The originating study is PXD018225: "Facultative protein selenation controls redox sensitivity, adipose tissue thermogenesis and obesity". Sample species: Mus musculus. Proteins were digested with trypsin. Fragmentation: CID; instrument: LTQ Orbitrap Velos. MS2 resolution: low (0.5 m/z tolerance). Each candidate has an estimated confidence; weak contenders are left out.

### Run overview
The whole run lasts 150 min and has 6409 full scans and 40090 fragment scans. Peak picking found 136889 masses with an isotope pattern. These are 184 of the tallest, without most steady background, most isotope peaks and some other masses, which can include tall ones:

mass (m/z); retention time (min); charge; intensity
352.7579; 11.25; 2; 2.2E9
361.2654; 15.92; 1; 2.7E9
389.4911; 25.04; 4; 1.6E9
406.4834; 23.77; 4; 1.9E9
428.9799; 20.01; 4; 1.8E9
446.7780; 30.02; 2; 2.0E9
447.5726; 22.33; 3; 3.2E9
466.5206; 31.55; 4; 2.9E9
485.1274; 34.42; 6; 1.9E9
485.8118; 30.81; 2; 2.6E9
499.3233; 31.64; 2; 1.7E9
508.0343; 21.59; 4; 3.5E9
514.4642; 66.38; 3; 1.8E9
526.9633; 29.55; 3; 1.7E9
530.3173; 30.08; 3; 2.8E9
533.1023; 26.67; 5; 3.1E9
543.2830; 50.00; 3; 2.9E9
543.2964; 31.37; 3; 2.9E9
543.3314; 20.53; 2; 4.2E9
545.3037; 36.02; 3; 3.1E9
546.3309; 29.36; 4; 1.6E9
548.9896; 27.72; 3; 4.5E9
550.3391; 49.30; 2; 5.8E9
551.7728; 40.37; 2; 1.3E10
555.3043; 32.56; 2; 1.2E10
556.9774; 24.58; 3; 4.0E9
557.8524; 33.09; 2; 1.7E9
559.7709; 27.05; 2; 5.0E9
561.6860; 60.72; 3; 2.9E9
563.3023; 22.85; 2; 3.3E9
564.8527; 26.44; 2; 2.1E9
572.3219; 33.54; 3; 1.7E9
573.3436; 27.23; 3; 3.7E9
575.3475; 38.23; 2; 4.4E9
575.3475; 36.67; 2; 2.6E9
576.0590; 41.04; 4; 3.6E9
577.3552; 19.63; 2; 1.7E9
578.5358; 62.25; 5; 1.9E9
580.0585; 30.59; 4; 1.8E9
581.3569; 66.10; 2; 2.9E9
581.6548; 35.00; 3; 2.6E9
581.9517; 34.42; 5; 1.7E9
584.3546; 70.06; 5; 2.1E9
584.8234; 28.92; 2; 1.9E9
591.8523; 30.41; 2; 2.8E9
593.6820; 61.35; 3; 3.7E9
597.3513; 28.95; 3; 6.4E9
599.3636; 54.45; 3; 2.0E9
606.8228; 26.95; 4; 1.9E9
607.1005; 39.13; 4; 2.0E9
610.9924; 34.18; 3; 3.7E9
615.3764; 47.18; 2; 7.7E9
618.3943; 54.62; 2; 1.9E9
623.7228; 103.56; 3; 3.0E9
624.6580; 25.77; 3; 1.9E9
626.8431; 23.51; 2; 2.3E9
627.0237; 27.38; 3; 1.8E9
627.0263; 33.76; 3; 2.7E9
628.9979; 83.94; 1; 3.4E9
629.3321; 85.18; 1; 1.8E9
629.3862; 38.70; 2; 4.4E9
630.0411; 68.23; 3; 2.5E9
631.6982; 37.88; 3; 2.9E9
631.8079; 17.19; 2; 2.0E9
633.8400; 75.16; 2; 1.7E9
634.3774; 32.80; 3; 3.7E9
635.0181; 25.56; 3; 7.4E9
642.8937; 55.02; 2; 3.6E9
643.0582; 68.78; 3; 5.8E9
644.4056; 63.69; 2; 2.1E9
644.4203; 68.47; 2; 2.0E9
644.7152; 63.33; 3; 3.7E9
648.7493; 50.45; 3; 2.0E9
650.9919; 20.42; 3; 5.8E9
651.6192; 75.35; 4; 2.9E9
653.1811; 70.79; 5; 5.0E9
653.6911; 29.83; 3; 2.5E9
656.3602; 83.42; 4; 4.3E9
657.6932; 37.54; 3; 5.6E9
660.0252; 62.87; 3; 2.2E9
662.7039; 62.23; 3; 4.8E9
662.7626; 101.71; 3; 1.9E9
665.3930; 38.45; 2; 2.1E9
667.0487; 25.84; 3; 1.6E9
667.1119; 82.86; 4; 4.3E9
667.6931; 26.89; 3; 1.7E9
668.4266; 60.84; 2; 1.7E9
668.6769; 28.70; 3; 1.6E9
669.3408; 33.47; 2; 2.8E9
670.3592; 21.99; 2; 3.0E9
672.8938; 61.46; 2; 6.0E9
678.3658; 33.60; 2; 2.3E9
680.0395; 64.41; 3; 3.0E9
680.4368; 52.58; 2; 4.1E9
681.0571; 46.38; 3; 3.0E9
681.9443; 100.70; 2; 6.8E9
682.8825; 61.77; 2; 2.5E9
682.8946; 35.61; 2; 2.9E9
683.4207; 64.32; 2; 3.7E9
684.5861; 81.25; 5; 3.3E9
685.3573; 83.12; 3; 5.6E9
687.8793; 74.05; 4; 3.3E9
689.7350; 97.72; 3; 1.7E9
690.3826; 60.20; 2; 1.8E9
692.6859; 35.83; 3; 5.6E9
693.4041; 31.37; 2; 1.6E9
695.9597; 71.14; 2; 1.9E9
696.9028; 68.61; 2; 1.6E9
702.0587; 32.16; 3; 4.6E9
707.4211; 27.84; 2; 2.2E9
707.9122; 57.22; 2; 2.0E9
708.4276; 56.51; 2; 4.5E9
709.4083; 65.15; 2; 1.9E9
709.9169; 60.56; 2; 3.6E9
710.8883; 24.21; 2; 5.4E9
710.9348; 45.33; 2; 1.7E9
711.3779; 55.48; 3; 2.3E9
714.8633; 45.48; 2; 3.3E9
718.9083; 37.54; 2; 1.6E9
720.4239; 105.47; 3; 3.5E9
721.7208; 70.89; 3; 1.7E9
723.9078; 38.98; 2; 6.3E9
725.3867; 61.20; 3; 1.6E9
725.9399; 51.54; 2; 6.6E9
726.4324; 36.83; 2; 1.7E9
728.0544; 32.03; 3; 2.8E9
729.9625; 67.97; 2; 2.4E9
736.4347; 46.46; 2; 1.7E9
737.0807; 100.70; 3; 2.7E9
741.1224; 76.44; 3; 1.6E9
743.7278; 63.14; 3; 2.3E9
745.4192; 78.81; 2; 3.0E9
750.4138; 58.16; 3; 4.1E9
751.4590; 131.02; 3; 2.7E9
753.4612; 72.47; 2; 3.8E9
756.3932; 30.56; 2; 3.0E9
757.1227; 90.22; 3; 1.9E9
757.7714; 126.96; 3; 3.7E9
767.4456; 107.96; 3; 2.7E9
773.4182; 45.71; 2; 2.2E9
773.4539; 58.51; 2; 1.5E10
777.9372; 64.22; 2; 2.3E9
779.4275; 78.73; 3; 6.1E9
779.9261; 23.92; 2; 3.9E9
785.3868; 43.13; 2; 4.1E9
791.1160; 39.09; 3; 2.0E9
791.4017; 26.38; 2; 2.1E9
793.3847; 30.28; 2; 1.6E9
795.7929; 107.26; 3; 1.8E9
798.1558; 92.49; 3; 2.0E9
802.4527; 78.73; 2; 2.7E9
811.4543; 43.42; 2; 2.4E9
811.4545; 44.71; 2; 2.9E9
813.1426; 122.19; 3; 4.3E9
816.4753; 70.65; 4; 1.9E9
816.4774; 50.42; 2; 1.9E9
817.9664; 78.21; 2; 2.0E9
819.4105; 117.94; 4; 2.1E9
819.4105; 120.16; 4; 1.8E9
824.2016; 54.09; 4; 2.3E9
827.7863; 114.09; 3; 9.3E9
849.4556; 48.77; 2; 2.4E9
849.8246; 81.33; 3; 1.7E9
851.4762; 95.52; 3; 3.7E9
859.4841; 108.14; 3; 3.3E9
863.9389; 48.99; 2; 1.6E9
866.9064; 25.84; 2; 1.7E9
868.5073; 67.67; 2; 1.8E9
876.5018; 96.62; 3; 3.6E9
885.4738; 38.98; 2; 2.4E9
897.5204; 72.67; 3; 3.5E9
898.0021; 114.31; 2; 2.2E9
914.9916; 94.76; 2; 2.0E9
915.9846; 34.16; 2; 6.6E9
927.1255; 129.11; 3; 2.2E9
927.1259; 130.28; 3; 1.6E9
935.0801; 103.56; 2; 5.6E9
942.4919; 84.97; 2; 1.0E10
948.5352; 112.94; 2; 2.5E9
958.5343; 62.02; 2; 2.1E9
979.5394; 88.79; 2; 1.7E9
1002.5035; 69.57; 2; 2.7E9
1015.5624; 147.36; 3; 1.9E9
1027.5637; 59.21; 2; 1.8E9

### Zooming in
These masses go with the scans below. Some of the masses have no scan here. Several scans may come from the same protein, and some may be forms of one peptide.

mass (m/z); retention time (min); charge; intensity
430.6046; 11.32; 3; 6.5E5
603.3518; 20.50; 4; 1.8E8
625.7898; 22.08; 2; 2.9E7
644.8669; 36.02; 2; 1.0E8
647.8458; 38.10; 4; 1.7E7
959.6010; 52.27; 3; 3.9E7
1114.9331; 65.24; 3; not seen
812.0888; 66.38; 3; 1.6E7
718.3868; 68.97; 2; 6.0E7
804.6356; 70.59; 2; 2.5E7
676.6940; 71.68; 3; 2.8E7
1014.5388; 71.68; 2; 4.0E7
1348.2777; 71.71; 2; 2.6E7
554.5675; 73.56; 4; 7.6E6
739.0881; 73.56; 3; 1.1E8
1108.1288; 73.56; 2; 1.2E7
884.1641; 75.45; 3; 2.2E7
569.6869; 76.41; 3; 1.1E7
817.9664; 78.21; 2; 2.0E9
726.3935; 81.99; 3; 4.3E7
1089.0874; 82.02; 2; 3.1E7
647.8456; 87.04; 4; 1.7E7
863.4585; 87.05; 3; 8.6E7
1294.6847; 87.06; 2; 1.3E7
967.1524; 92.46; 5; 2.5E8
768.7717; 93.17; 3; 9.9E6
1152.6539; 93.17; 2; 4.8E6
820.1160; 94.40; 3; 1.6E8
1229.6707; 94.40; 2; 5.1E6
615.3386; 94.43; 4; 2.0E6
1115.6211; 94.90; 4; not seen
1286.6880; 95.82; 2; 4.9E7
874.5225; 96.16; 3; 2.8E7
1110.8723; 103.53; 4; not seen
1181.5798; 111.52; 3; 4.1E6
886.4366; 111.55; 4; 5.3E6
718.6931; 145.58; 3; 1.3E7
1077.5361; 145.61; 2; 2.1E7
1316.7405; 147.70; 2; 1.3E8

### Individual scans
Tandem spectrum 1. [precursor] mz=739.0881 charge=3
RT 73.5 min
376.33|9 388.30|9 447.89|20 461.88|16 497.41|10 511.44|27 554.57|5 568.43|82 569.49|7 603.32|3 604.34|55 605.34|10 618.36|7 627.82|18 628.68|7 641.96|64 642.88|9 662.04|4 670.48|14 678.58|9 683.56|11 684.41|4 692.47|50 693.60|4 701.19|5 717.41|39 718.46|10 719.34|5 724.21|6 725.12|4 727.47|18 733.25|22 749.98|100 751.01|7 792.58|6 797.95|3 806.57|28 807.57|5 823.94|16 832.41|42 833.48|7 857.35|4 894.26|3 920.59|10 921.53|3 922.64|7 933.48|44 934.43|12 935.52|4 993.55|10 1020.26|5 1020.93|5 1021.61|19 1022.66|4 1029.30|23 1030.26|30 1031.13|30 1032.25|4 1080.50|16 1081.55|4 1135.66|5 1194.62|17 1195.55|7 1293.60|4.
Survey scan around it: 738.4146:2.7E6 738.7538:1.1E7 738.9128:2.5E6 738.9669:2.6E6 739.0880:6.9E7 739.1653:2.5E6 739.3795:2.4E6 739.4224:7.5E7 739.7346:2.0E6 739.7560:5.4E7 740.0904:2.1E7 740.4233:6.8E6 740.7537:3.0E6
Assigned peaks: y1 at 376.33 | y2 at 604.34 | y3 at 717.41 | y4 at 832.41 | y5 at 933.48 | y6 at 1080.50 | y7 at 1194.62 | y8 at 1293.60 | b3++ at 388.30 | b4 at 922.64 | b4++ at 461.88 | b5 at 1021.61 | b5++ at 511.44 | b6 at 1135.66 | b6++ at 568.43 | b7++ at 641.96 | b8++ at 692.47 | b9++ at 749.98 | b10++ at 806.57 | b11++ at 920.59 | b2-H2O at 670.48 | b8-H2O++ at 683.56 | parent-H2O+++ at 733.25 | y2 isotope at 605.34 | y3 isotope at 718.46 | y4 isotope at 833.48 | y5 isotope at 934.43 | b5 isotope at 1022.66 | y6 isotope at 1081.55 | y7 isotope at 1195.55
Top candidate: [TMT6plex]-K[TMT6plex]TSFVNFTDIC[Nethylmaleimide]K[TMT6plex] (confidence 99%)

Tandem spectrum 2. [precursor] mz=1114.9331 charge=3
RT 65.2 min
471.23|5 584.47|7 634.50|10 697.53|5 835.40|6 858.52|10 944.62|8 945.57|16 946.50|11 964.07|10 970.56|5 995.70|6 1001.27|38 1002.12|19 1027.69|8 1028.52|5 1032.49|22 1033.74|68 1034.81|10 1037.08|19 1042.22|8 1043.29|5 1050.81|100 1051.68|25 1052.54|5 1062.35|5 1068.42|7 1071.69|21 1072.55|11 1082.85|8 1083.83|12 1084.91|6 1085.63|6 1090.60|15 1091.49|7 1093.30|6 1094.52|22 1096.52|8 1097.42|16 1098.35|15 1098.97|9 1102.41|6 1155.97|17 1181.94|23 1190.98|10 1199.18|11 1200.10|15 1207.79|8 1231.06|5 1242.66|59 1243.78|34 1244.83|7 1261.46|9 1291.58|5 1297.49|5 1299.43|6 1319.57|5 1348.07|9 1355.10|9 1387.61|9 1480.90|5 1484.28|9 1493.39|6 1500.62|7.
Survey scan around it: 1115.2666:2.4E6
Assigned peaks: y4 at 634.50 | y7 at 945.57 | y8 at 1032.49 | y10 at 1242.66 | y21++ at 1387.61 | b10++ at 858.52 | b13++ at 1001.27 | b14++ at 1050.81 | b15++ at 1098.97 | b16++ at 1155.97 | b17++ at 1199.18 | b19++ at 1297.49 | b20++ at 1355.10 | a5 at 1027.69 | y7 isotope at 946.50 | y10 isotope at 1243.78
Top candidate: [TMT6plex]-LPEK[TMT6plex]EPAC[Nethylmaleimide]TYGNNVPLSPVDGSNK[TMT6plex] selected as M+1 (confidence 80%); alternatively [TMT6plex]-LPEK[TMT6plex]EPAC[Nethylmaleimide]TYGN[Deamidated]NVPLSPVDGSNK[TMT6plex] (confidence 5%)
The 1 Da shift has two readings: isotope or deamidation.

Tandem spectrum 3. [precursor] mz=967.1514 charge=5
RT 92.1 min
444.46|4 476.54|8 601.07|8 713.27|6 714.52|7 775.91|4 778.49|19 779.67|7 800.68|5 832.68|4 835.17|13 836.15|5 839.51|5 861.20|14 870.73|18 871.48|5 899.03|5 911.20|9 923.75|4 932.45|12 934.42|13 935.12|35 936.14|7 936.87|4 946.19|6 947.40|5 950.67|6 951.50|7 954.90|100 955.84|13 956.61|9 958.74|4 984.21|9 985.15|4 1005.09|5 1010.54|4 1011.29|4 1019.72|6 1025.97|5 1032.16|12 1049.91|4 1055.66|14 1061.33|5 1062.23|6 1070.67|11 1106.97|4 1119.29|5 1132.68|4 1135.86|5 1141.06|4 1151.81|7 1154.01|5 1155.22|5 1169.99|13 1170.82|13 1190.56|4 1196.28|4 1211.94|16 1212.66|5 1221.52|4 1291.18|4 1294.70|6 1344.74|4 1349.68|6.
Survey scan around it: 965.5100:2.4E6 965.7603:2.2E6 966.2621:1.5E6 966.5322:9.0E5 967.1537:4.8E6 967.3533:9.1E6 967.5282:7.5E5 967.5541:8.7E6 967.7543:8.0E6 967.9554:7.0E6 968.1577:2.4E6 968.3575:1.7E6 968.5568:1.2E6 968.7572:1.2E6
Assigned peaks: y4 at 951.50 | y16++ at 1211.94 | y18+++ at 861.20 | y20+++ at 932.45 | y24+++ at 1055.66 | b10++ at 778.49 | b11++ at 835.17 | b12++ at 870.73 | b14++ at 984.21 | b18++ at 1169.99 | b13++ or y4-NH3 at 934.42
Top candidate: [TMT6plex]-QSK[TMT6plex]PVTTPEEIAQVATISANGDK[TMT6plex]DIGNIISDAM[Oxidation]K[TMT6plex]K[TMT6plex] (confidence 99%)

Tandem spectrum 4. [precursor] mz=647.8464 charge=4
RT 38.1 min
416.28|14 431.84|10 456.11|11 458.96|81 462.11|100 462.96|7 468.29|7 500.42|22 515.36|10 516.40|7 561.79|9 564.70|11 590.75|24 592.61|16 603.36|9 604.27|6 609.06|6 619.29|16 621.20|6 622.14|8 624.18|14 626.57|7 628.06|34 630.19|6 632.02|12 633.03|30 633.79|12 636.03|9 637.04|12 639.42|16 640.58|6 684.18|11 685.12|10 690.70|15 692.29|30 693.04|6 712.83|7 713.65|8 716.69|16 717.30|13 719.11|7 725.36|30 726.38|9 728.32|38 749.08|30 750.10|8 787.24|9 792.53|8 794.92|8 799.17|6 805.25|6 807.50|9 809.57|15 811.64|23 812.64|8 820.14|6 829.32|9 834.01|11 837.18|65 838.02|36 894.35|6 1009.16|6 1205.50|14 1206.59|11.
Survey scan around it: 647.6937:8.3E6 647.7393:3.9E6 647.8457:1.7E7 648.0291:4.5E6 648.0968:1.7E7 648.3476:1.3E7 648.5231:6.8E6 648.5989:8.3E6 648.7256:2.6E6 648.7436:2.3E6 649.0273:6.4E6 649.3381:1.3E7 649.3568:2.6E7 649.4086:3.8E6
Assigned peaks: y7 at 829.32 | y8++ at 458.96 | y10++ at 564.70 | y12+++ at 462.11 | y13+++ at 500.42 | y14++ at 807.50 | y16+++ at 622.14 | b2 at 515.36 | b5++ at 431.84 | b8 at 1205.50 | b8++ at 603.36 | b12++ at 837.18 | b15++ at 1009.16 | y4 or b1 at 416.28 | y12++ or y18+++ at 692.29 | b8 isotope at 1206.59
Top candidate: [TMT6plex]-WVPLHLDDVRPDSQERPGSR (confidence 99%)

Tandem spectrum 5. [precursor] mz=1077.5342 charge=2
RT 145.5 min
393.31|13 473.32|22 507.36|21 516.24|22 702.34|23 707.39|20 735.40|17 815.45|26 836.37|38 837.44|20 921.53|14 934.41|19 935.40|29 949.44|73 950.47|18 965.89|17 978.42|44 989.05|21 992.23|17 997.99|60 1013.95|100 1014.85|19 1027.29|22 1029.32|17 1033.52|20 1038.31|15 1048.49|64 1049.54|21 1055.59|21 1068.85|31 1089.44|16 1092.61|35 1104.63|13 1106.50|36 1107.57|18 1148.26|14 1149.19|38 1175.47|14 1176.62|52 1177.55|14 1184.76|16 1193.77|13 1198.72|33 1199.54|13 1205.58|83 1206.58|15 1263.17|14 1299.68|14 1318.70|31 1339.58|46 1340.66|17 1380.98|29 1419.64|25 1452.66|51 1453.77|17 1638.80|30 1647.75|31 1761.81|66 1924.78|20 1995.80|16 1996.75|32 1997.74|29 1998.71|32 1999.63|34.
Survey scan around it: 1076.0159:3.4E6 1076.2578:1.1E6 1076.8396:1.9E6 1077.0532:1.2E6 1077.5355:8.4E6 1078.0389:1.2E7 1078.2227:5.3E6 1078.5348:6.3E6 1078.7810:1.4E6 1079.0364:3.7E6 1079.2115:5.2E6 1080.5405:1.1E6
Assigned peaks: y3 at 516.24 | y5 at 702.34 | y6 at 815.45 | y7 at 978.42 | y8 at 1106.50 | y9 at 1205.58 | y10 at 1318.70 | y11 at 1419.64 | y12 at 1647.75 | y13 at 1761.81 | b1 at 393.31 | b2 at 507.36 | b3 at 735.40 | b4 at 836.37 | b5 at 949.44 | b6 at 1048.49 | b7 at 1176.62 | b8 at 1339.58 | b9 at 1452.66 | b11 at 1638.80 | y8-NH3 at 1089.44 | a3 at 707.39 | a5 at 921.53 | parent-H2O++ at 1068.85 | b4 isotope at 837.44 | b5 isotope at 950.47 | b6 isotope at 1049.54 | y8 isotope at 1107.57 | b7 isotope at 1177.55 | y9 isotope at 1206.58 | b8 isotope at 1340.66 | b9 isotope at 1453.77
Top candidate: [TMT6plex]-YNC[Nethylmaleimide]TIVQYIGELC[Nethylmaleimide]R (confidence 99%)

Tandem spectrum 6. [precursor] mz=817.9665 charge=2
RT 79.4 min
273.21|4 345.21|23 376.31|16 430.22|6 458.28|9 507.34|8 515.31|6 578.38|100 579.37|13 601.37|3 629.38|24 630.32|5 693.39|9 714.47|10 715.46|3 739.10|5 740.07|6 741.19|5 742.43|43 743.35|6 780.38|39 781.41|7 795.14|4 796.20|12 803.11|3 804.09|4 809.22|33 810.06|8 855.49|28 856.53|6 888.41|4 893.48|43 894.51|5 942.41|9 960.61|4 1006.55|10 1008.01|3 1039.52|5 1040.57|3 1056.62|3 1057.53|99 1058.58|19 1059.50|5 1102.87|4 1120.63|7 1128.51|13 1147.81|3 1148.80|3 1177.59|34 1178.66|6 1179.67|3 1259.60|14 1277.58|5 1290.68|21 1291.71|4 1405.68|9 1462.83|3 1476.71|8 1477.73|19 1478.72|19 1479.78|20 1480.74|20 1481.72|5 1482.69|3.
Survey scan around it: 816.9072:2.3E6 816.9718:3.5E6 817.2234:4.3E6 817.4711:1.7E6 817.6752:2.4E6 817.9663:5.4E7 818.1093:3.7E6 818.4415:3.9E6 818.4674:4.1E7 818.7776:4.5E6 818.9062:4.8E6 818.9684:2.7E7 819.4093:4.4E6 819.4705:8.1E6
Assigned peaks: y1 at 376.31 | y2 at 507.34 | y3 at 578.38 | y4 at 693.39 | y5 at 780.38 | y6 at 893.48 | y7 at 1006.55 | y8 at 1120.63 | y9 at 1177.59 | y10 at 1290.68 | b1 at 345.21 | b2 at 458.28 | b3 at 515.31 | b4 at 629.38 | b5 at 742.43 | b6 at 855.49 | b7 at 942.41 | b8 at 1057.53 | b9 at 1128.51 | b10 at 1259.60 | b8-H2O at 1039.52 | a2 at 430.22 | a4 at 601.37 | a5 at 714.47 | parent-H2O++ at 809.22 | y3 isotope at 579.37 | b4 isotope at 630.32 | b5 isotope at 743.35 | y5 isotope at 781.41 | b6 isotope at 856.53 | y6 isotope at 894.51 | b8 isotope at 1058.58 | y9 isotope at 1178.66 | y10 isotope at 1291.71
Top candidate: [TMT6plex]-DIGNIISDAMK[TMT6plex] (confidence 99%)

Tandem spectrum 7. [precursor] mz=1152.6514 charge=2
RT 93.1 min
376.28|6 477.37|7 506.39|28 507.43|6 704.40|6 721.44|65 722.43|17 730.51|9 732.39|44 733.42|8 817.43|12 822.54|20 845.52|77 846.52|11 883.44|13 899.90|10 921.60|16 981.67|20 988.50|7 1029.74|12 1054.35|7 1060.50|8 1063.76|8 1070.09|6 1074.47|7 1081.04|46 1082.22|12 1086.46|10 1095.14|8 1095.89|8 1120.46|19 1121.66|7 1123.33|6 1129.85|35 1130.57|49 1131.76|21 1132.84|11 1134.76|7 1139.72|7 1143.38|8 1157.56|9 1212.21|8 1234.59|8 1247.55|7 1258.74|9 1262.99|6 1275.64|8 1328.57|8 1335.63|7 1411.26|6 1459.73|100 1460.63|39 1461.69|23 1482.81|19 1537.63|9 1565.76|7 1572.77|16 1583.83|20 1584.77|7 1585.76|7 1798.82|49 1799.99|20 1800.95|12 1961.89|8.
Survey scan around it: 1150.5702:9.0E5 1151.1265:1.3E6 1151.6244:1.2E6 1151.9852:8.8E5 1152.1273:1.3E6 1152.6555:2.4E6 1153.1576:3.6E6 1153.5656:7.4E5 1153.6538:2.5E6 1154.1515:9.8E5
Assigned peaks: y1 at 376.28 | y2 at 477.37 | y4 at 721.44 | y5 at 822.54 | y6 at 921.60 | y9 at 1275.64 | y11 at 1459.73 | y11++ at 730.51 | y12 at 1572.77 | y14 at 1798.82 | y14++ at 899.90 | y15 at 1961.89 | y15++ at 981.67 | b2 at 506.39 | b4 at 732.39 | b5 at 845.52 | b7 at 1029.74 | b8 at 1157.56 | b11 at 1482.81 | b12 at 1583.83 | y9-NH3 at 1258.74 | b8-H2O at 1139.72 | b12-H2O at 1565.76 | a5 at 817.43 | b2 isotope at 507.43 | y4 isotope at 722.43 | b4 isotope at 733.42 | b5 isotope at 846.52 | y11 isotope at 1460.63 | b12 isotope at 1584.77 | y14 isotope at 1799.99
Top candidate: [TMT6plex]-LYPELPSQPEVTPFTK[TMT6plex] (confidence 99%)

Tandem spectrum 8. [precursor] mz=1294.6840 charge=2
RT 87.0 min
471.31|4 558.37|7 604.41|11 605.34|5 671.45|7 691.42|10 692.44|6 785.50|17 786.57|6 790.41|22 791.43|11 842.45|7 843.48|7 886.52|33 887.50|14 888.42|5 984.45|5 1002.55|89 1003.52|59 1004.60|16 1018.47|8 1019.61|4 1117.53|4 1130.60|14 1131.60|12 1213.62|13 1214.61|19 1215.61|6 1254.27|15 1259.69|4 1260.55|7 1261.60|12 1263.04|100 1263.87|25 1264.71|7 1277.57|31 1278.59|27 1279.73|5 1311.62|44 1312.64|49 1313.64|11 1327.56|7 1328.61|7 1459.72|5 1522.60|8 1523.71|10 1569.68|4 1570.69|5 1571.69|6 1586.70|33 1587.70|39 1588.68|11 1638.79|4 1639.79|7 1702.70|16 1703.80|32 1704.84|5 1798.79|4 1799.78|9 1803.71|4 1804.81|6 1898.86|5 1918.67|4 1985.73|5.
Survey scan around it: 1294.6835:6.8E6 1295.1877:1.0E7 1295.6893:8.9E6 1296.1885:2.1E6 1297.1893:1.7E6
Assigned peaks: y3 at 604.41 | y4 at 691.42 | y5 at 790.41 | y7 at 1002.55 | y8 at 1117.53 | y9 at 1214.61 | y10 at 1311.62 | y13 at 1702.70 | y14 at 1803.71 | b3 at 471.31 | b4 at 558.37 | b5 at 671.45 | b6 at 785.50 | b7 at 886.52 | b9 at 1130.60 | b10 at 1277.57 | b13 at 1586.70 | b15 at 1798.79 | y7-H2O at 984.45 | y12-H2O at 1587.70 | b10-H2O at 1259.69 | b10-NH3 at 1260.55 | b13-NH3 at 1569.68 | y3 isotope at 605.34 | b6 isotope at 786.57 | y5 isotope at 791.43 | y7 isotope at 1003.52 | b9 isotope at 1131.60 | y9 isotope at 1215.61 | b10 isotope at 1278.59
Top candidate: [TMT6plex]-AVASLNTPFM[Oxidation]PPDPDVSPMK[TMT6plex] (confidence 99%)

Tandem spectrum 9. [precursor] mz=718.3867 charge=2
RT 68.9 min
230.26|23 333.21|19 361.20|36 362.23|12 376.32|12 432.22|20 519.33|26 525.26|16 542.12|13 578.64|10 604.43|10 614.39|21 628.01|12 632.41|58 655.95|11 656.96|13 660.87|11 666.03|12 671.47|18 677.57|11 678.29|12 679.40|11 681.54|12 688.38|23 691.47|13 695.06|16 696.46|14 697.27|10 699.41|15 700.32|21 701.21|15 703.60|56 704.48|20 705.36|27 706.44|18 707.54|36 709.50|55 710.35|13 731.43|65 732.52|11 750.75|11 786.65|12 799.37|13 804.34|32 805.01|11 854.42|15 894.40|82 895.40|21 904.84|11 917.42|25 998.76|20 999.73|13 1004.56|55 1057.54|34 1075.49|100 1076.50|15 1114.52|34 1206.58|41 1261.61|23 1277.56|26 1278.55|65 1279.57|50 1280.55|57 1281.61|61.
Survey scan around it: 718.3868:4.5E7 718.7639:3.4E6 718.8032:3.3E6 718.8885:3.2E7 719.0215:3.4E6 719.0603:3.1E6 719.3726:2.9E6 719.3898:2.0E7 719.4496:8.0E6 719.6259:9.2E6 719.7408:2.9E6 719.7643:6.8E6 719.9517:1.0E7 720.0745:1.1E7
Assigned peaks: y4 at 542.12 | y5 at 705.36 | y6 at 804.34 | y7 at 917.42 | y8 at 1004.56 | y9 at 1075.49 | b1 at 361.20 | b2 at 432.22 | b3 at 519.33 | b4 at 632.41 | b5 at 731.43 | b6 at 894.40 | b7 at 1057.54 | b8 at 1114.52 | b9 at 1261.61 | y4-NH3 at 525.26 | y5-NH3 at 688.38 | b4-H2O at 614.39 | a1 at 333.21 | a4 at 604.43 | parent-H2O++ at 709.50 | b1 isotope at 362.23 | b5 isotope at 732.52 | b6 isotope at 895.40 | y9 isotope at 1076.50
Top candidate: [TMT6plex]-MASLVYYGFR (confidence 99%)

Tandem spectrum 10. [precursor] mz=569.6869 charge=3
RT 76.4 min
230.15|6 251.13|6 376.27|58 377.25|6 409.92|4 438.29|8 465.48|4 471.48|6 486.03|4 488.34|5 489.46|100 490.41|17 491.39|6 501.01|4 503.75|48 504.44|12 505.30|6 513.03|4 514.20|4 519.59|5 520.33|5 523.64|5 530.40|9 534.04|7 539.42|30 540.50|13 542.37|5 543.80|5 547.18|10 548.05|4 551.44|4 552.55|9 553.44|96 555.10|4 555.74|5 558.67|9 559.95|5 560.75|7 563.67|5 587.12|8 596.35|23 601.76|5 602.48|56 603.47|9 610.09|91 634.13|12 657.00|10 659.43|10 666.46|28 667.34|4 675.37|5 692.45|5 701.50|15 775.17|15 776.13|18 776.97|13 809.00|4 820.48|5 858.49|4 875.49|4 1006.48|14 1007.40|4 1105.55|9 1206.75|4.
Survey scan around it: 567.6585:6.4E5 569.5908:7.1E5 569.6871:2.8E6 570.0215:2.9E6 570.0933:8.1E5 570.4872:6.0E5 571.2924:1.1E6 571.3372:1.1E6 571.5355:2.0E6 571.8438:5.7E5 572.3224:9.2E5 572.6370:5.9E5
Assigned peaks: y1 at 376.27 | y2 at 489.46 | y3 at 602.48 | y4 at 701.50 | y8++ at 547.18 | y9 at 1206.75 | b2++ at 251.13 | b5++ at 409.92 | b6 at 875.49 | b6++ at 438.29 | b7 at 1006.48 | b7++ at 503.75 | b8 at 1105.55 | b8++ at 553.44 | b9++ at 610.09 | b10++ at 666.46 | b3-H2O at 596.35 | b6-NH3 at 858.49 | y1 isotope at 377.25 | y2 isotope at 490.41 | y3 isotope at 603.47 | b7 isotope at 1007.40
Top candidate: [TMT6plex]-RDIFGGMVLLK[TMT6plex] (confidence 99%)

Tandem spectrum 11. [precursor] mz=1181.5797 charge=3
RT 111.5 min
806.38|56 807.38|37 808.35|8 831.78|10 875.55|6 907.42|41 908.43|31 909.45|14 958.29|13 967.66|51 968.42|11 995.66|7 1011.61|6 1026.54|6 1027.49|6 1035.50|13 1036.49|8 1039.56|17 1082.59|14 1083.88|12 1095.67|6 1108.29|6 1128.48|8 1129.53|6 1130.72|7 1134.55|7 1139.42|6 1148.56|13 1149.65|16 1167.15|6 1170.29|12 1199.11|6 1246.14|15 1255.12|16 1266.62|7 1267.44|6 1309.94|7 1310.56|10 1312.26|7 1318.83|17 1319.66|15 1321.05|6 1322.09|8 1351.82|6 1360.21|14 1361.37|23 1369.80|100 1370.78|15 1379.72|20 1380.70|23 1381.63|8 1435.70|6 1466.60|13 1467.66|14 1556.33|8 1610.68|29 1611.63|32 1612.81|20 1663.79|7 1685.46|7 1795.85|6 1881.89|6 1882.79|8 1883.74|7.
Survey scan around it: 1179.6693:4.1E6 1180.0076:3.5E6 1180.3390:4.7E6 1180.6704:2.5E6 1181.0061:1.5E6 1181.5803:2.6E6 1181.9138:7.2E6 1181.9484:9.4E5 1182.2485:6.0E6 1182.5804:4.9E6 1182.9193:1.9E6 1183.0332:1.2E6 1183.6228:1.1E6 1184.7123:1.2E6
Assigned peaks: y6 at 806.38 | y7 at 907.42 | y8 at 1035.50 | y9 at 1148.56 | y20++ at 1082.59 | b10 at 1266.62 | b11 at 1379.72 | b12 at 1466.60 | b14 at 1610.68 | b17 at 1881.89 | b20++ at 1083.88 | b24++ at 1318.83 | y29-H2O++ at 1556.33 | b25-H2O++ at 1360.21 | y6 isotope at 807.38 | y8 isotope at 1036.49 | b10 isotope at 1267.44 | b12 isotope at 1467.66 | b14 isotope at 1611.63 | b17 isotope at 1882.79
Top candidate: [TMT6plex]-IASSSSENNFLSGSPSSPMGDILQTPQFQMR (confidence 90%)

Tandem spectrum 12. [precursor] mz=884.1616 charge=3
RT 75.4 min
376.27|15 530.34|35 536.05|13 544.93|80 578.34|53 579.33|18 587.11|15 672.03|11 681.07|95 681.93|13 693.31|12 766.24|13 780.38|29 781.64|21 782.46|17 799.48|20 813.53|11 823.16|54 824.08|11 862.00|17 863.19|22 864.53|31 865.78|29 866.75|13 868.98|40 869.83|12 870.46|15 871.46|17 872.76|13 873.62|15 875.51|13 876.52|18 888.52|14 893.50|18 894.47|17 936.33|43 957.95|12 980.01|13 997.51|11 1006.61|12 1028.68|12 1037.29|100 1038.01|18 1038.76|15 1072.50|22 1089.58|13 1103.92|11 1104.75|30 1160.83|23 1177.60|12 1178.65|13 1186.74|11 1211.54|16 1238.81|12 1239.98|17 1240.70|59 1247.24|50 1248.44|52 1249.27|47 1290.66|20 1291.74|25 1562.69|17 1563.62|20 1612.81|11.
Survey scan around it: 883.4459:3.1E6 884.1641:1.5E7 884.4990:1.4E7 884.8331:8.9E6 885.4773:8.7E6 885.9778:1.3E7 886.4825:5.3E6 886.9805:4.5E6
Relative to scan 6, this peptide measures about 1015.54 Da heavier. The peaks in common include scan 6's y1, y3, y4, y5, y6, y7, y9 and y10.
Assigned peaks: y1 at 376.27 | y3 at 578.34 | y4 at 693.31 | y5 at 780.38 | y6 at 893.50 | y7 at 1006.61 | y9 at 1177.60 | y10 at 1290.66 | y18++ at 1160.83 | b7 at 888.52 | b9++ at 681.07 | b11++ at 766.24 | b12++ at 823.16 | b14++ at 936.33 | b15++ at 980.01 | b16++ at 1037.29 | b17++ at 1072.50 | y6-H2O at 875.51 | y6-NH3 at 876.52 | b7-NH3 at 871.46 | b9-H2O++ at 672.03 | b7-H2O or b13-H2O++ at 870.46 | y3 isotope at 579.33
Top candidate: [TMT6plex]-TISANGDK[TMT6plex]DIGNIISDAMK[TMT6plex] (confidence 99%)

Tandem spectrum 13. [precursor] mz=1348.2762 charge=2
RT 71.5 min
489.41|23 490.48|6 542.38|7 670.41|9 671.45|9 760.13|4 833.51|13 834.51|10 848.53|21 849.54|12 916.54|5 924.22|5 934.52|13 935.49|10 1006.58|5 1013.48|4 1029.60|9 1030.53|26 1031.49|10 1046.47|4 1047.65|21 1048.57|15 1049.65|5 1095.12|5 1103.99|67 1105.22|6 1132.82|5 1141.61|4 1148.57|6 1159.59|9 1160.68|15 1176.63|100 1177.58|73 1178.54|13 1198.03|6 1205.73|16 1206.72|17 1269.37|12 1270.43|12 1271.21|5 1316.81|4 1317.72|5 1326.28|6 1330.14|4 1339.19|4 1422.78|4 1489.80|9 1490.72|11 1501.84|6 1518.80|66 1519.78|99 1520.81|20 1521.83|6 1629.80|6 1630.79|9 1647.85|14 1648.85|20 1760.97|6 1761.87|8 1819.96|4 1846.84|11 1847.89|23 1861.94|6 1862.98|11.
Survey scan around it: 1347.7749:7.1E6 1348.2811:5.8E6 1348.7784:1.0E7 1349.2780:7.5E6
Assigned peaks: y2 at 489.41 | y5 at 848.53 | y6 at 1205.73 | y9 at 1518.80 | y9++ at 760.13 | y10 at 1647.85 | y11 at 1760.97 | y12 at 1861.94 | y15++ at 1141.61 | b3 at 542.38 | b4 at 670.41 | b5 at 833.51 | b6 at 934.52 | b7 at 1047.65 | b8 at 1176.63 | b11 at 1489.80 | b15++ at 1103.99 | y7-H2O at 1316.81 | y7-NH3 at 1317.72 | y9-NH3 at 1501.84 | y10-H2O at 1629.80 | b6-H2O at 916.54 | b7-H2O at 1029.60 | b7-NH3 at 1030.53 | b8-NH3 at 1159.59 | a8 at 1148.57 | y2 isotope at 490.48 | y5 isotope at 849.54 | b7-NH3 isotope at 1031.49 | b7 isotope at 1048.57 | b8 isotope at 1177.58 | y11 isotope at 1761.87
Top candidate: [TMT6plex]-ALQQYTLEPSEK[TMT6plex]PFDLK[TMT6plex] selected as M+1 (confidence 98%)

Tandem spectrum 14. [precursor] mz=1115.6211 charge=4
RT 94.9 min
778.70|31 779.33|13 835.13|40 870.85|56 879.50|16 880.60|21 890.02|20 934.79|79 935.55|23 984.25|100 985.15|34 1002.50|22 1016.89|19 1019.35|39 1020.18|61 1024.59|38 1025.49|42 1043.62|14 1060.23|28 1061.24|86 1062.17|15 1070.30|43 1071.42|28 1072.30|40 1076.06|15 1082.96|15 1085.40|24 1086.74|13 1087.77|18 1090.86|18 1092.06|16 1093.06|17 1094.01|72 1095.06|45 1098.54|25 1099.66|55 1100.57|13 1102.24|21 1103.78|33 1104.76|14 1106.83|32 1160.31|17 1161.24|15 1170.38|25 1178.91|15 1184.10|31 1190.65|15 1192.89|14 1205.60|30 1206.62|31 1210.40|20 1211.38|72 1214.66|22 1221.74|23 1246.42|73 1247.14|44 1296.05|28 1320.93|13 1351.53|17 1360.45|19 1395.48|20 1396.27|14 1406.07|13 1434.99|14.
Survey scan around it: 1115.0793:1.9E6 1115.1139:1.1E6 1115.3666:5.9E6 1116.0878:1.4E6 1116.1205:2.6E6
Relative to scan 3, the neutral mass is about 372.27 Da lighter. Recurring here: scan 3's b10++, b11++, b14++ and b18++.
Assigned peaks: y20++ at 1247.14 | b6 at 1099.66 | b10++ at 778.70 | b11++ at 835.13 | b13++ at 934.79 | b14++ at 984.25 | b16++ at 1070.30 | b18++ at 1170.38 | b19++ at 1205.60 | b6 isotope at 1100.57
Top candidate: [TMT6plex]-QSK[TMT6plex]PVTTPEEIAQVATISAN[Deamidated]GDK[TMT6plex]DIGNIISDAMK[TMT6plex] (confidence 55%); alternatively [TMT6plex]-QSK[TMT6plex]PVTTPEEIAQVATISANGDK[TMT6plex]DIGN[Deamidated]IISDAMK[TMT6plex] (confidence 25%)
The doubt is over which residue is modified.

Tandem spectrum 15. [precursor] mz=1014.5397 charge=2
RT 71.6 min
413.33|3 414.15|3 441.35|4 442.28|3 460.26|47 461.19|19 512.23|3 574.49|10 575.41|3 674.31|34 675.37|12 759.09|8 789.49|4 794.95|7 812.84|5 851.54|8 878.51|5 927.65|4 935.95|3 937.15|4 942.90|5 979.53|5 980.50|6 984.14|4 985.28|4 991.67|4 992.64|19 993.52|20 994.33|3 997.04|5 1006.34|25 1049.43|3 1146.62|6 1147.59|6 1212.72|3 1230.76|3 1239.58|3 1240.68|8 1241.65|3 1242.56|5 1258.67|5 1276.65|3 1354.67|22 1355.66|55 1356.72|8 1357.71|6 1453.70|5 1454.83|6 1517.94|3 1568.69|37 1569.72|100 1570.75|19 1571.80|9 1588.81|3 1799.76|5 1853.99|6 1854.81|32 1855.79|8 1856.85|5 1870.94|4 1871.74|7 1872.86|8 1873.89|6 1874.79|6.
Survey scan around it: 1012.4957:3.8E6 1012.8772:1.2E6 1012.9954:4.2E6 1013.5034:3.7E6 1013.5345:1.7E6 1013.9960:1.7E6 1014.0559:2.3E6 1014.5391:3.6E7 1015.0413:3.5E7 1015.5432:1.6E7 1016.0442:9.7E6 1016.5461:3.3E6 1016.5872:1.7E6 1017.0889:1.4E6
Assigned peaks: y4 at 460.26 | y6 at 674.31 | y7 at 789.49 | y8 at 1146.62 | y11++ at 759.09 | b4 at 512.23 | b8 at 1239.58 | b9 at 1354.67 | b10 at 1453.70 | b11 at 1568.69 | b14 at 1853.99 | y9-NH3 at 1258.67 | a3 at 413.33 | parent-NH3++ at 1006.34 | y4 isotope at 461.19 | y6 isotope at 675.37
Top candidate: C[Nethylmaleimide]VIALQEK[TMT6plex]DVDGLDR (confidence 99%)

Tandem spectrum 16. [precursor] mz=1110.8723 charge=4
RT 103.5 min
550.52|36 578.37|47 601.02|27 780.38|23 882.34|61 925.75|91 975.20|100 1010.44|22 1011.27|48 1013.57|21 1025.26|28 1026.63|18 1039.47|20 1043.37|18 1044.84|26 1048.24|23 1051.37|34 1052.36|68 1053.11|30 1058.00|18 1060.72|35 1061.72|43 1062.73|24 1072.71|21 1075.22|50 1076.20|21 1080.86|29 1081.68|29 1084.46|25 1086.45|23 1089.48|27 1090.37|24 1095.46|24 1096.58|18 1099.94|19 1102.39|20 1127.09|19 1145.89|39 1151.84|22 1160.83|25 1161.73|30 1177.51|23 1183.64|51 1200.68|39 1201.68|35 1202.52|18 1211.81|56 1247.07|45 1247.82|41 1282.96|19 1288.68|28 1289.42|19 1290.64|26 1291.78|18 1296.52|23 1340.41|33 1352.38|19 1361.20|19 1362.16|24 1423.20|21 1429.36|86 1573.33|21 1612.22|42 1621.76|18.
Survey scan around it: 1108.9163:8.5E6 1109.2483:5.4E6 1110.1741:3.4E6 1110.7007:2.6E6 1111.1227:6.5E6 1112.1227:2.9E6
Assigned peaks: y3 at 578.37 | y5 at 780.38 | y9 at 1177.51 | y10 at 1290.64 | y15++ at 1025.26 | y16++ at 1060.72 | y18++ at 1160.83 | y20++ at 1247.07 | y21++ at 1296.52 | b6++ at 550.52 | b7 at 1200.68 | b7++ at 601.02 | b13++ at 925.75 | b14++ at 975.20 | b27+++ at 1145.89 | b31+++ at 1288.68 | b6-H2O at 1081.68 | b28+++ or b7-NH3 at 1183.64 | b7 isotope at 1201.68 | y10 isotope at 1291.78
Top candidate: [TMT6plex]-QSK[TMT6plex]PVTTPE[Dehydrated]EIAQVATISANGDK[TMT6plex]DIGNIISDAMK[TMT6plex] (confidence 35%); alternatively [TMT6plex]-QSK[TMT6plex]PVTTPEE[Dehydrated]IAQVATISANGDK[TMT6plex]DIGNIISDAMK[TMT6plex] (confidence 35%)
The doubt is over which residue is modified.

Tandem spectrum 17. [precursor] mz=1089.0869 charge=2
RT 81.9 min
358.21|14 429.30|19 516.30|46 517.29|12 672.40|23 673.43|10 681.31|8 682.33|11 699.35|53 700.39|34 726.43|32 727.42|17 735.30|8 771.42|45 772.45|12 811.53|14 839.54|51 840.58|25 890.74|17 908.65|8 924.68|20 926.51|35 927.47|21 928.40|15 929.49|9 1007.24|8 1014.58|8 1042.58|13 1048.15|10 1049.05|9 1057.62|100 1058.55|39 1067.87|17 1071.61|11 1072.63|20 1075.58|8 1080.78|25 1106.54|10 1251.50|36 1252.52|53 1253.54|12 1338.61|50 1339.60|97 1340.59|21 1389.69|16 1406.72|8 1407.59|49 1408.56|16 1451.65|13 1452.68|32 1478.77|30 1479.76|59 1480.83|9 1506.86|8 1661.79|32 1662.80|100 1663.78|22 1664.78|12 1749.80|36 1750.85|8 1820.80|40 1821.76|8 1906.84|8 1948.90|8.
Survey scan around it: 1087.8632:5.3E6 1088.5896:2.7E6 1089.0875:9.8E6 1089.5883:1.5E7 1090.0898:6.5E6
Assigned peaks: y5 at 699.35 | y7 at 928.40 | y10 at 1251.50 | y11 at 1338.61 | y12 at 1451.65 | y14 at 1661.79 | b1 at 358.21 | b2 at 429.30 | b3 at 516.30 | b5 at 726.43 | b6 at 839.54 | b7 at 926.51 | b12 at 1478.77 | y5-H2O at 681.31 | y5-NH3 at 682.33 | b7-H2O at 908.65 | a6 at 811.53 | b3 isotope at 517.29 | b5 isotope at 727.42 | b6 isotope at 840.58 | b7 isotope at 927.47 | y7 isotope at 929.49
Top candidate: [TMT6plex]-QASPLISPLLNDQAC[Nethylmaleimide]PR (confidence 99%)

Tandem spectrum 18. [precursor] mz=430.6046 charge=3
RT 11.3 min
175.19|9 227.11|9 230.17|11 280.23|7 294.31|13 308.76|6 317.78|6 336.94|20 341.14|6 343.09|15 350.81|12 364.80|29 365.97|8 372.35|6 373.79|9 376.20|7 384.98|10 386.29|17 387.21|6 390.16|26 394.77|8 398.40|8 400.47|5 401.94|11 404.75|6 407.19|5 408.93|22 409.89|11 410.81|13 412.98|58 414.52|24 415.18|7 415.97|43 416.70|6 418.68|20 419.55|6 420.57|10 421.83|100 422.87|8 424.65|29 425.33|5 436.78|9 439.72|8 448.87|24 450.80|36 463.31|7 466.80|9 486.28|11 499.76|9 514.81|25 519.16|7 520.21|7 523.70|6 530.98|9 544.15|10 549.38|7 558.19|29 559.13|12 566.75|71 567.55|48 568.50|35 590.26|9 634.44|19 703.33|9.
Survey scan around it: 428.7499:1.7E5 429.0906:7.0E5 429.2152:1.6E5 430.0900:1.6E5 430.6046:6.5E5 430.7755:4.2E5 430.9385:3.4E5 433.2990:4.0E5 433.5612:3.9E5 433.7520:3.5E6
Assigned peaks: y1 at 175.19 | y4 at 390.16 | y5 at 519.16 | y6 at 590.26 | y7 at 703.33 | b1++ at 294.31 | b2++ at 350.81 | b3++ at 386.29 | b4++ at 450.80 | b5++ at 486.28 | b6++ at 514.81
Top candidate: [TMT6plex]-K[TMT6plex]IAEAGSR (confidence 99%)

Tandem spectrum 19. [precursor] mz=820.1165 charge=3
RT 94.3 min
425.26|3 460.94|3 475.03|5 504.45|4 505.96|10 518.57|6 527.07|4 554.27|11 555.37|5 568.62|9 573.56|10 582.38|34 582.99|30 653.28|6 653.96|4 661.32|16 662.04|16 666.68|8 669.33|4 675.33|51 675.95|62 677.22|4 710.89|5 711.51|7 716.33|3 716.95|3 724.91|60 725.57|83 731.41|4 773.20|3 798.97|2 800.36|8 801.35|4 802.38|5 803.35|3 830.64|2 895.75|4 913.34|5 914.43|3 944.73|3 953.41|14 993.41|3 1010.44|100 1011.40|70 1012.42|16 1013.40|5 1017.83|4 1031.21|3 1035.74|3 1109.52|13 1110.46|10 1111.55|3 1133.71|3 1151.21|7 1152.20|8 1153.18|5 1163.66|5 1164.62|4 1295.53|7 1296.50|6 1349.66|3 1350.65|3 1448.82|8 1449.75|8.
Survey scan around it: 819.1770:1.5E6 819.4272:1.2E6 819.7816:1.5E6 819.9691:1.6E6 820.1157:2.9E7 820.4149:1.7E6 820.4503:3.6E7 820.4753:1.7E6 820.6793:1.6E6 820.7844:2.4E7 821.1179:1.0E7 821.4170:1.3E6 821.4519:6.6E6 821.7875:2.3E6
Assigned peaks: y3 at 425.26 | y4 at 554.27 | y5 at 669.33 | y6 at 800.36 | y7 at 913.34 | y8 at 1010.44 | y8++ at 505.96 | y9 at 1109.52 | y10 at 1295.53 | b5 at 1035.74 | b6 at 1163.66 | b6++ at 582.38 | b7++ at 675.33 | b8 at 1448.82 | b8++ at 724.91 | b11++ at 895.75 | b12++ at 953.41 | y8-NH3 at 993.41 | b6-H2O++ at 573.56 | y6 isotope at 801.35 | y7 isotope at 914.43 | y8 isotope at 1011.40 | y9 isotope at 1110.46 | b6 isotope at 1164.62 | y10 isotope at 1296.50 | b8 isotope at 1449.75
Top candidate: [TMT6plex]-K[TMT6plex]ITFSQWVPLMDESYR (confidence 99%)

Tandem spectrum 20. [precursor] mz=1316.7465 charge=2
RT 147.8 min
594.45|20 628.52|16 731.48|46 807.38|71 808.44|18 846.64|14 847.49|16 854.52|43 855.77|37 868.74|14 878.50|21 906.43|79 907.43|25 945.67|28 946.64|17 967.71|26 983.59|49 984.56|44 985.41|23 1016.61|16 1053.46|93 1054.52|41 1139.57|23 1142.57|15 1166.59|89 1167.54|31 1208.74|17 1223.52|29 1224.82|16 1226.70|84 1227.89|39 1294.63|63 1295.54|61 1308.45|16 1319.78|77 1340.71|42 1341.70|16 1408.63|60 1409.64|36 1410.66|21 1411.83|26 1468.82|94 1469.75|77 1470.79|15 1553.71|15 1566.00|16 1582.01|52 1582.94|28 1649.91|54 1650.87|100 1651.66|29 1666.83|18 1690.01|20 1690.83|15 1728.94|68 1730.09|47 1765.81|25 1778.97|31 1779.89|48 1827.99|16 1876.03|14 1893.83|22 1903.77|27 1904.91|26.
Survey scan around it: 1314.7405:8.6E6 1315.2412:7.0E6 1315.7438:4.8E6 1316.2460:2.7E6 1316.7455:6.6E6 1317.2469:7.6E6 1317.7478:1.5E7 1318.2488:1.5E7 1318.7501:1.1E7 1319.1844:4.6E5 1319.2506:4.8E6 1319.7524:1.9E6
Assigned peaks: y7 at 854.52 | y8 at 967.71 | y14 at 1649.91 | y20++ at 1166.59 | b6 at 868.74 | b7 at 983.59 | b9 at 1139.57 | b14 at 1778.97 | b15 at 1876.03
Top candidate: [TMT6plex]-AVLNLQDGVNAC[Nethylmaleimide]ILPLLQIDR (confidence 90%)

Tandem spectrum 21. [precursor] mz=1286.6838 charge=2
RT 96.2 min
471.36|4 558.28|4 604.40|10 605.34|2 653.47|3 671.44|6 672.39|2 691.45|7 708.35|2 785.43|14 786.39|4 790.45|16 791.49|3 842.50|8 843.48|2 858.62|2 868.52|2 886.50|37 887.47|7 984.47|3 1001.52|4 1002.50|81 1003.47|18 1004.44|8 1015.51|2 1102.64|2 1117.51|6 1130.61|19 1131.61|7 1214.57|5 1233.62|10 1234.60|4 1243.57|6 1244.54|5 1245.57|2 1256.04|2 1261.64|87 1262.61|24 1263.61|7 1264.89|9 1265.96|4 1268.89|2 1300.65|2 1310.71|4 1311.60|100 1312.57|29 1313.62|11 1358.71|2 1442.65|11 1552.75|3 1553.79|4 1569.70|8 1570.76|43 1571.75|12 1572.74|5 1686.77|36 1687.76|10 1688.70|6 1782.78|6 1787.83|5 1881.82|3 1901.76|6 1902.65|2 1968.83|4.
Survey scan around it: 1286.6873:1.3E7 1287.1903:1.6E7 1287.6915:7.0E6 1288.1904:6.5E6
Relative to scan 8, the neutral mass is about 16.00 Da lighter. Shared peaks include that scan's b9, y3, y4, y5, y7, y8, y9 and y10. Moved by the same mass: scan 8's b10 to 1261.64, b13 to 1570.76, b15 to 1782.78, y13 to 1686.77, y14 to 1787.83.
Assigned peaks: y3 at 604.40 | y4 at 691.45 | y5 at 790.45 | y7 at 1002.50 | y8 at 1117.51 | y9 at 1214.57 | y10 at 1311.60 | y11 at 1442.65 | y13 at 1686.77 | y14 at 1787.83 | y15 at 1901.76 | b3 at 471.36 | b4 at 558.28 | b5 at 671.44 | b6 at 785.43 | b7 at 886.50 | b9 at 1130.61 | b10 at 1261.64 | b11 at 1358.71 | b13 at 1570.76 | b15 at 1782.78 | b16 at 1881.82 | b17 at 1968.83 | y7-H2O at 984.47 | b5-H2O at 653.47 | b7-H2O at 868.52 | b10-H2O at 1243.57 | b13-H2O at 1552.75 | b13-NH3 at 1553.79 | a7 at 858.62 | a9 at 1102.64 | a10 at 1233.62 | y3 isotope at 605.34 | b5 isotope at 672.39 | b6 isotope at 786.39 | y5 isotope at 791.49 | y7 isotope at 1003.47 | b9 isotope at 1131.61 | b10 isotope at 1262.61 | y10 isotope at 1312.57 | y13 isotope at 1687.76 | y15 isotope at 1902.65
Top candidate: [TMT6plex]-AVASLNTPFMPPDPDVSPMK[TMT6plex] (confidence 99%)

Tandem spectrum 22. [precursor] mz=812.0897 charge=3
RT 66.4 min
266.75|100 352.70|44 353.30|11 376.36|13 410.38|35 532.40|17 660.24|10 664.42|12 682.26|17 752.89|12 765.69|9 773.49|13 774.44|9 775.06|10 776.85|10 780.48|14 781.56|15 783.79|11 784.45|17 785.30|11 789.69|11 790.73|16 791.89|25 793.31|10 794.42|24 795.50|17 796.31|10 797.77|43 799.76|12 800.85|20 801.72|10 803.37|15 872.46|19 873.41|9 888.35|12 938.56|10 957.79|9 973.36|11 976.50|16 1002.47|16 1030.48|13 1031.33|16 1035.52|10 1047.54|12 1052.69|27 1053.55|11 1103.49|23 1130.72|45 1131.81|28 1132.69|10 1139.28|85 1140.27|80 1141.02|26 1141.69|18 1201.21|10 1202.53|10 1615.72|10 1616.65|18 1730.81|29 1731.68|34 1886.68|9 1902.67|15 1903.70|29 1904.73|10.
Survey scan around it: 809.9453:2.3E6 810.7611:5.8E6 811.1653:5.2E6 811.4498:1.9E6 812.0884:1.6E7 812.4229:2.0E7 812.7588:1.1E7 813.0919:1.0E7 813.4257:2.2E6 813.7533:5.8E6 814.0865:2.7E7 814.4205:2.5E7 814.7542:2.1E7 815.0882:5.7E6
Assigned peaks: y2 at 532.40 | y2++ at 266.75 | y4++ at 352.70 | y5++ at 410.38 | y7 at 1047.54 | y13++ at 888.35 | y14++ at 1002.47 | y15++ at 1052.69 | b3 at 660.24 | b4 at 773.49 | b5 at 872.46 | b6 at 973.36 | b11 at 1615.72 | b12 at 1730.81 | b14 at 1902.67 | b15++ at 1130.72 | y7-NH3 at 1030.48 | b5 isotope at 873.41 | b12 isotope at 1731.68
Top candidate: [TMT6plex]-TTC[Nethylmaleimide]IVTNNWLDDGDK[TMT6plex]R (confidence 99%)

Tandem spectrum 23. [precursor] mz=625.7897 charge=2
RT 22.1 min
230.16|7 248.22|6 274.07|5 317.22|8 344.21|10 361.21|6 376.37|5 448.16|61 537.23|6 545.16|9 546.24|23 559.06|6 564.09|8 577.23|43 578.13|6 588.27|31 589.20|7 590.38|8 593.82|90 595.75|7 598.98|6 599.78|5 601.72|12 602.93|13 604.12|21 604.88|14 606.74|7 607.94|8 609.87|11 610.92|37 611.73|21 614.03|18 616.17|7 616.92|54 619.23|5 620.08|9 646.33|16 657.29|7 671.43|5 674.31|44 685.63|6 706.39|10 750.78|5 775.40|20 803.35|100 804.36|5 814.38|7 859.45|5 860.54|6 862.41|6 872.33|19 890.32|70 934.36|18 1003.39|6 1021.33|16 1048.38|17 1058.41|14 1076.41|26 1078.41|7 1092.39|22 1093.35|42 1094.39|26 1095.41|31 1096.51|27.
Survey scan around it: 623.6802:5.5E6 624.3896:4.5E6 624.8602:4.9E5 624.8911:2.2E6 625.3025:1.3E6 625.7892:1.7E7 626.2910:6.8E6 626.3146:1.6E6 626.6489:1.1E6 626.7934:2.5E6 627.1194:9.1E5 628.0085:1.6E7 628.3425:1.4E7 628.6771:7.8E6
Assigned peaks: y2 at 361.21 | y3 at 448.16 | y4 at 577.23 | y5 at 706.39 | y6 at 934.36 | b1 at 317.22 | b2 at 545.16 | b3 at 674.31 | b4 at 803.35 | b5 at 890.32 | b6 at 1076.41 | y2-NH3 at 344.21 | b5-H2O at 872.33 | b6-H2O at 1058.41 | a3 at 646.33 | a5 at 862.41 | a6 at 1048.38 | parent-H2O++ at 616.92 | y4 isotope at 578.13 | b4 isotope at 804.36
Top candidate: [TMT6plex]-SC[Nethylmaleimide]EESWR (confidence 99%)

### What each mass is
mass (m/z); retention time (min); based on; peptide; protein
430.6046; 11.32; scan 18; [TMT6plex]-K[TMT6plex]IAEAGSR; Ctnna1 (or a close relative)
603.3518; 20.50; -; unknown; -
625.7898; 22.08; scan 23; [TMT6plex]-SC[Nethylmaleimide]EESWR; Kif1c
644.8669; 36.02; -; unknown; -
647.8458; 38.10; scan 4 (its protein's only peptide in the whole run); [TMT6plex]-WVPLHLDDVRPDSQERPGSR; Larp1b (rests on one peptide)
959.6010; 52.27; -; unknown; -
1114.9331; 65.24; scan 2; [TMT6plex]-LPEK[TMT6plex]EPAC[Nethylmaleimide]TYGNNVPLSPVDGSNK[TMT6plex] selected as M+1 (uncertain); Cobll1
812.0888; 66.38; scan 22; [TMT6plex]-TTC[Nethylmaleimide]IVTNNWLDDGDK[TMT6plex]R; Ephx2
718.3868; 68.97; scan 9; [TMT6plex]-MASLVYYGFR; Slc27a4
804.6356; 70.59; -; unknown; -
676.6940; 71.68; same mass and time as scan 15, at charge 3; C[Nethylmaleimide]VIALQEK[TMT6plex]DVDGLDR; Ctnna1
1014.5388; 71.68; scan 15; C[Nethylmaleimide]VIALQEK[TMT6plex]DVDGLDR; Ctnna1
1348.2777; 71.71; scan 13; [TMT6plex]-ALQQYTLEPSEK[TMT6plex]PFDLK[TMT6plex] selected as M+1; Copg1
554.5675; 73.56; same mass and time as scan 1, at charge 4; [TMT6plex]-K[TMT6plex]TSFVNFTDIC[Nethylmaleimide]K[TMT6plex]; Eif2s2
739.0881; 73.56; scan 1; [TMT6plex]-K[TMT6plex]TSFVNFTDIC[Nethylmaleimide]K[TMT6plex]; Eif2s2
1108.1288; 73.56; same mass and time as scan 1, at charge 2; [TMT6plex]-K[TMT6plex]TSFVNFTDIC[Nethylmaleimide]K[TMT6plex]; Eif2s2
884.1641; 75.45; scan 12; [TMT6plex]-TISANGDK[TMT6plex]DIGNIISDAMK[TMT6plex]; Hspd1
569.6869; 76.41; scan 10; [TMT6plex]-RDIFGGMVLLK[TMT6plex]; Slc27a4
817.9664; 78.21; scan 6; [TMT6plex]-DIGNIISDAMK[TMT6plex]; Hspd1
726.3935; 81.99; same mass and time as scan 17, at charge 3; [TMT6plex]-QASPLISPLLNDQAC[Nethylmaleimide]PR; Farp1
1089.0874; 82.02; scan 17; [TMT6plex]-QASPLISPLLNDQAC[Nethylmaleimide]PR; Farp1
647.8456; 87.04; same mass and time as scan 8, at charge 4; [TMT6plex]-AVASLNTPFM[Oxidation]PPDPDVSPMK[TMT6plex]; Ephx2
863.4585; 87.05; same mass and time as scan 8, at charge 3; [TMT6plex]-AVASLNTPFM[Oxidation]PPDPDVSPMK[TMT6plex]; Ephx2
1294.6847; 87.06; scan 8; [TMT6plex]-AVASLNTPFM[Oxidation]PPDPDVSPMK[TMT6plex]; Ephx2
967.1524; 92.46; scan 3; [TMT6plex]-QSK[TMT6plex]PVTTPEEIAQVATISANGDK[TMT6plex]DIGNIISDAM[Oxidation]K[TMT6plex]K[TMT6plex]; Hspd1
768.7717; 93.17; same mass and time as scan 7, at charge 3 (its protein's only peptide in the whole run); [TMT6plex]-LYPELPSQPEVTPFTK[TMT6plex]; Epg5 (rests on one peptide)
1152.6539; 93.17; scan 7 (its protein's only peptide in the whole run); [TMT6plex]-LYPELPSQPEVTPFTK[TMT6plex]; Epg5 (rests on one peptide)
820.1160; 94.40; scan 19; [TMT6plex]-K[TMT6plex]ITFSQWVPLMDESYR; Ephx2
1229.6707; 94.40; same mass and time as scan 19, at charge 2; [TMT6plex]-K[TMT6plex]ITFSQWVPLMDESYR; Ephx2
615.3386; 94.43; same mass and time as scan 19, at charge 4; [TMT6plex]-K[TMT6plex]ITFSQWVPLMDESYR; Ephx2
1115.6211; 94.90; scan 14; [TMT6plex]-QSK[TMT6plex]PVTTPEEIAQVATISAN[Deamidated]GDK[TMT6plex]DIGNIISDAMK[TMT6plex] (uncertain); Hspd1, if the peptide is right
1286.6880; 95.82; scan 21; [TMT6plex]-AVASLNTPFMPPDPDVSPMK[TMT6plex]; Ephx2
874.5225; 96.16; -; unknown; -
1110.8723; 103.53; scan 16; [TMT6plex]-QSK[TMT6plex]PVTTPE[Dehydrated]EIAQVATISANGDK[TMT6plex]DIGNIISDAMK[TMT6plex] (only a guess); Hspd1, if the peptide is right
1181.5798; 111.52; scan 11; [TMT6plex]-IASSSSENNFLSGSPSSPMGDILQTPQFQMR; Numa1
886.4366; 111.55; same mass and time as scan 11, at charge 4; [TMT6plex]-IASSSSENNFLSGSPSSPMGDILQTPQFQMR; Numa1
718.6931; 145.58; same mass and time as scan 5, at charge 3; [TMT6plex]-YNC[Nethylmaleimide]TIVQYIGELC[Nethylmaleimide]R; Slc27a4
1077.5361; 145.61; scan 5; [TMT6plex]-YNC[Nethylmaleimide]TIVQYIGELC[Nethylmaleimide]R; Slc27a4
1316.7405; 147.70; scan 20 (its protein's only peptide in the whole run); [TMT6plex]-AVLNLQDGVNAC[Nethylmaleimide]ILPLLQIDR; Trpv2 (rests on one peptide)

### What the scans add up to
- Scans 3, 6 and 12: 3 peptides of 60 kDa heat shock protein, mitochondrial (Hspd1, P63038). These scans cover residues 158-192 of its 573 residues. Scans 14 and 16 may belong here too.
- Scans 5, 9 and 10: 3 peptides of Long-chain fatty acid transport protein 4 (Slc27a4, Q91VE0). These scans cover residues 51-61, 266-275 and 326-339 of its 643 residues.
- Scans 8, 19, 21 and 22: 3 peptides of Bifunctional epoxide hydrolase 2 (Ephx2, P34914). These scans cover residues 57-72, 118-133 and 352-371 of its 554 residues.
- Scans 15 and 18: 2 peptides of Catenin alpha-1 (Ctnna1, P26231). These scans cover residues 526-540 and 748-755 of its 906 residues. 1 of the peptides could also come from a close relative.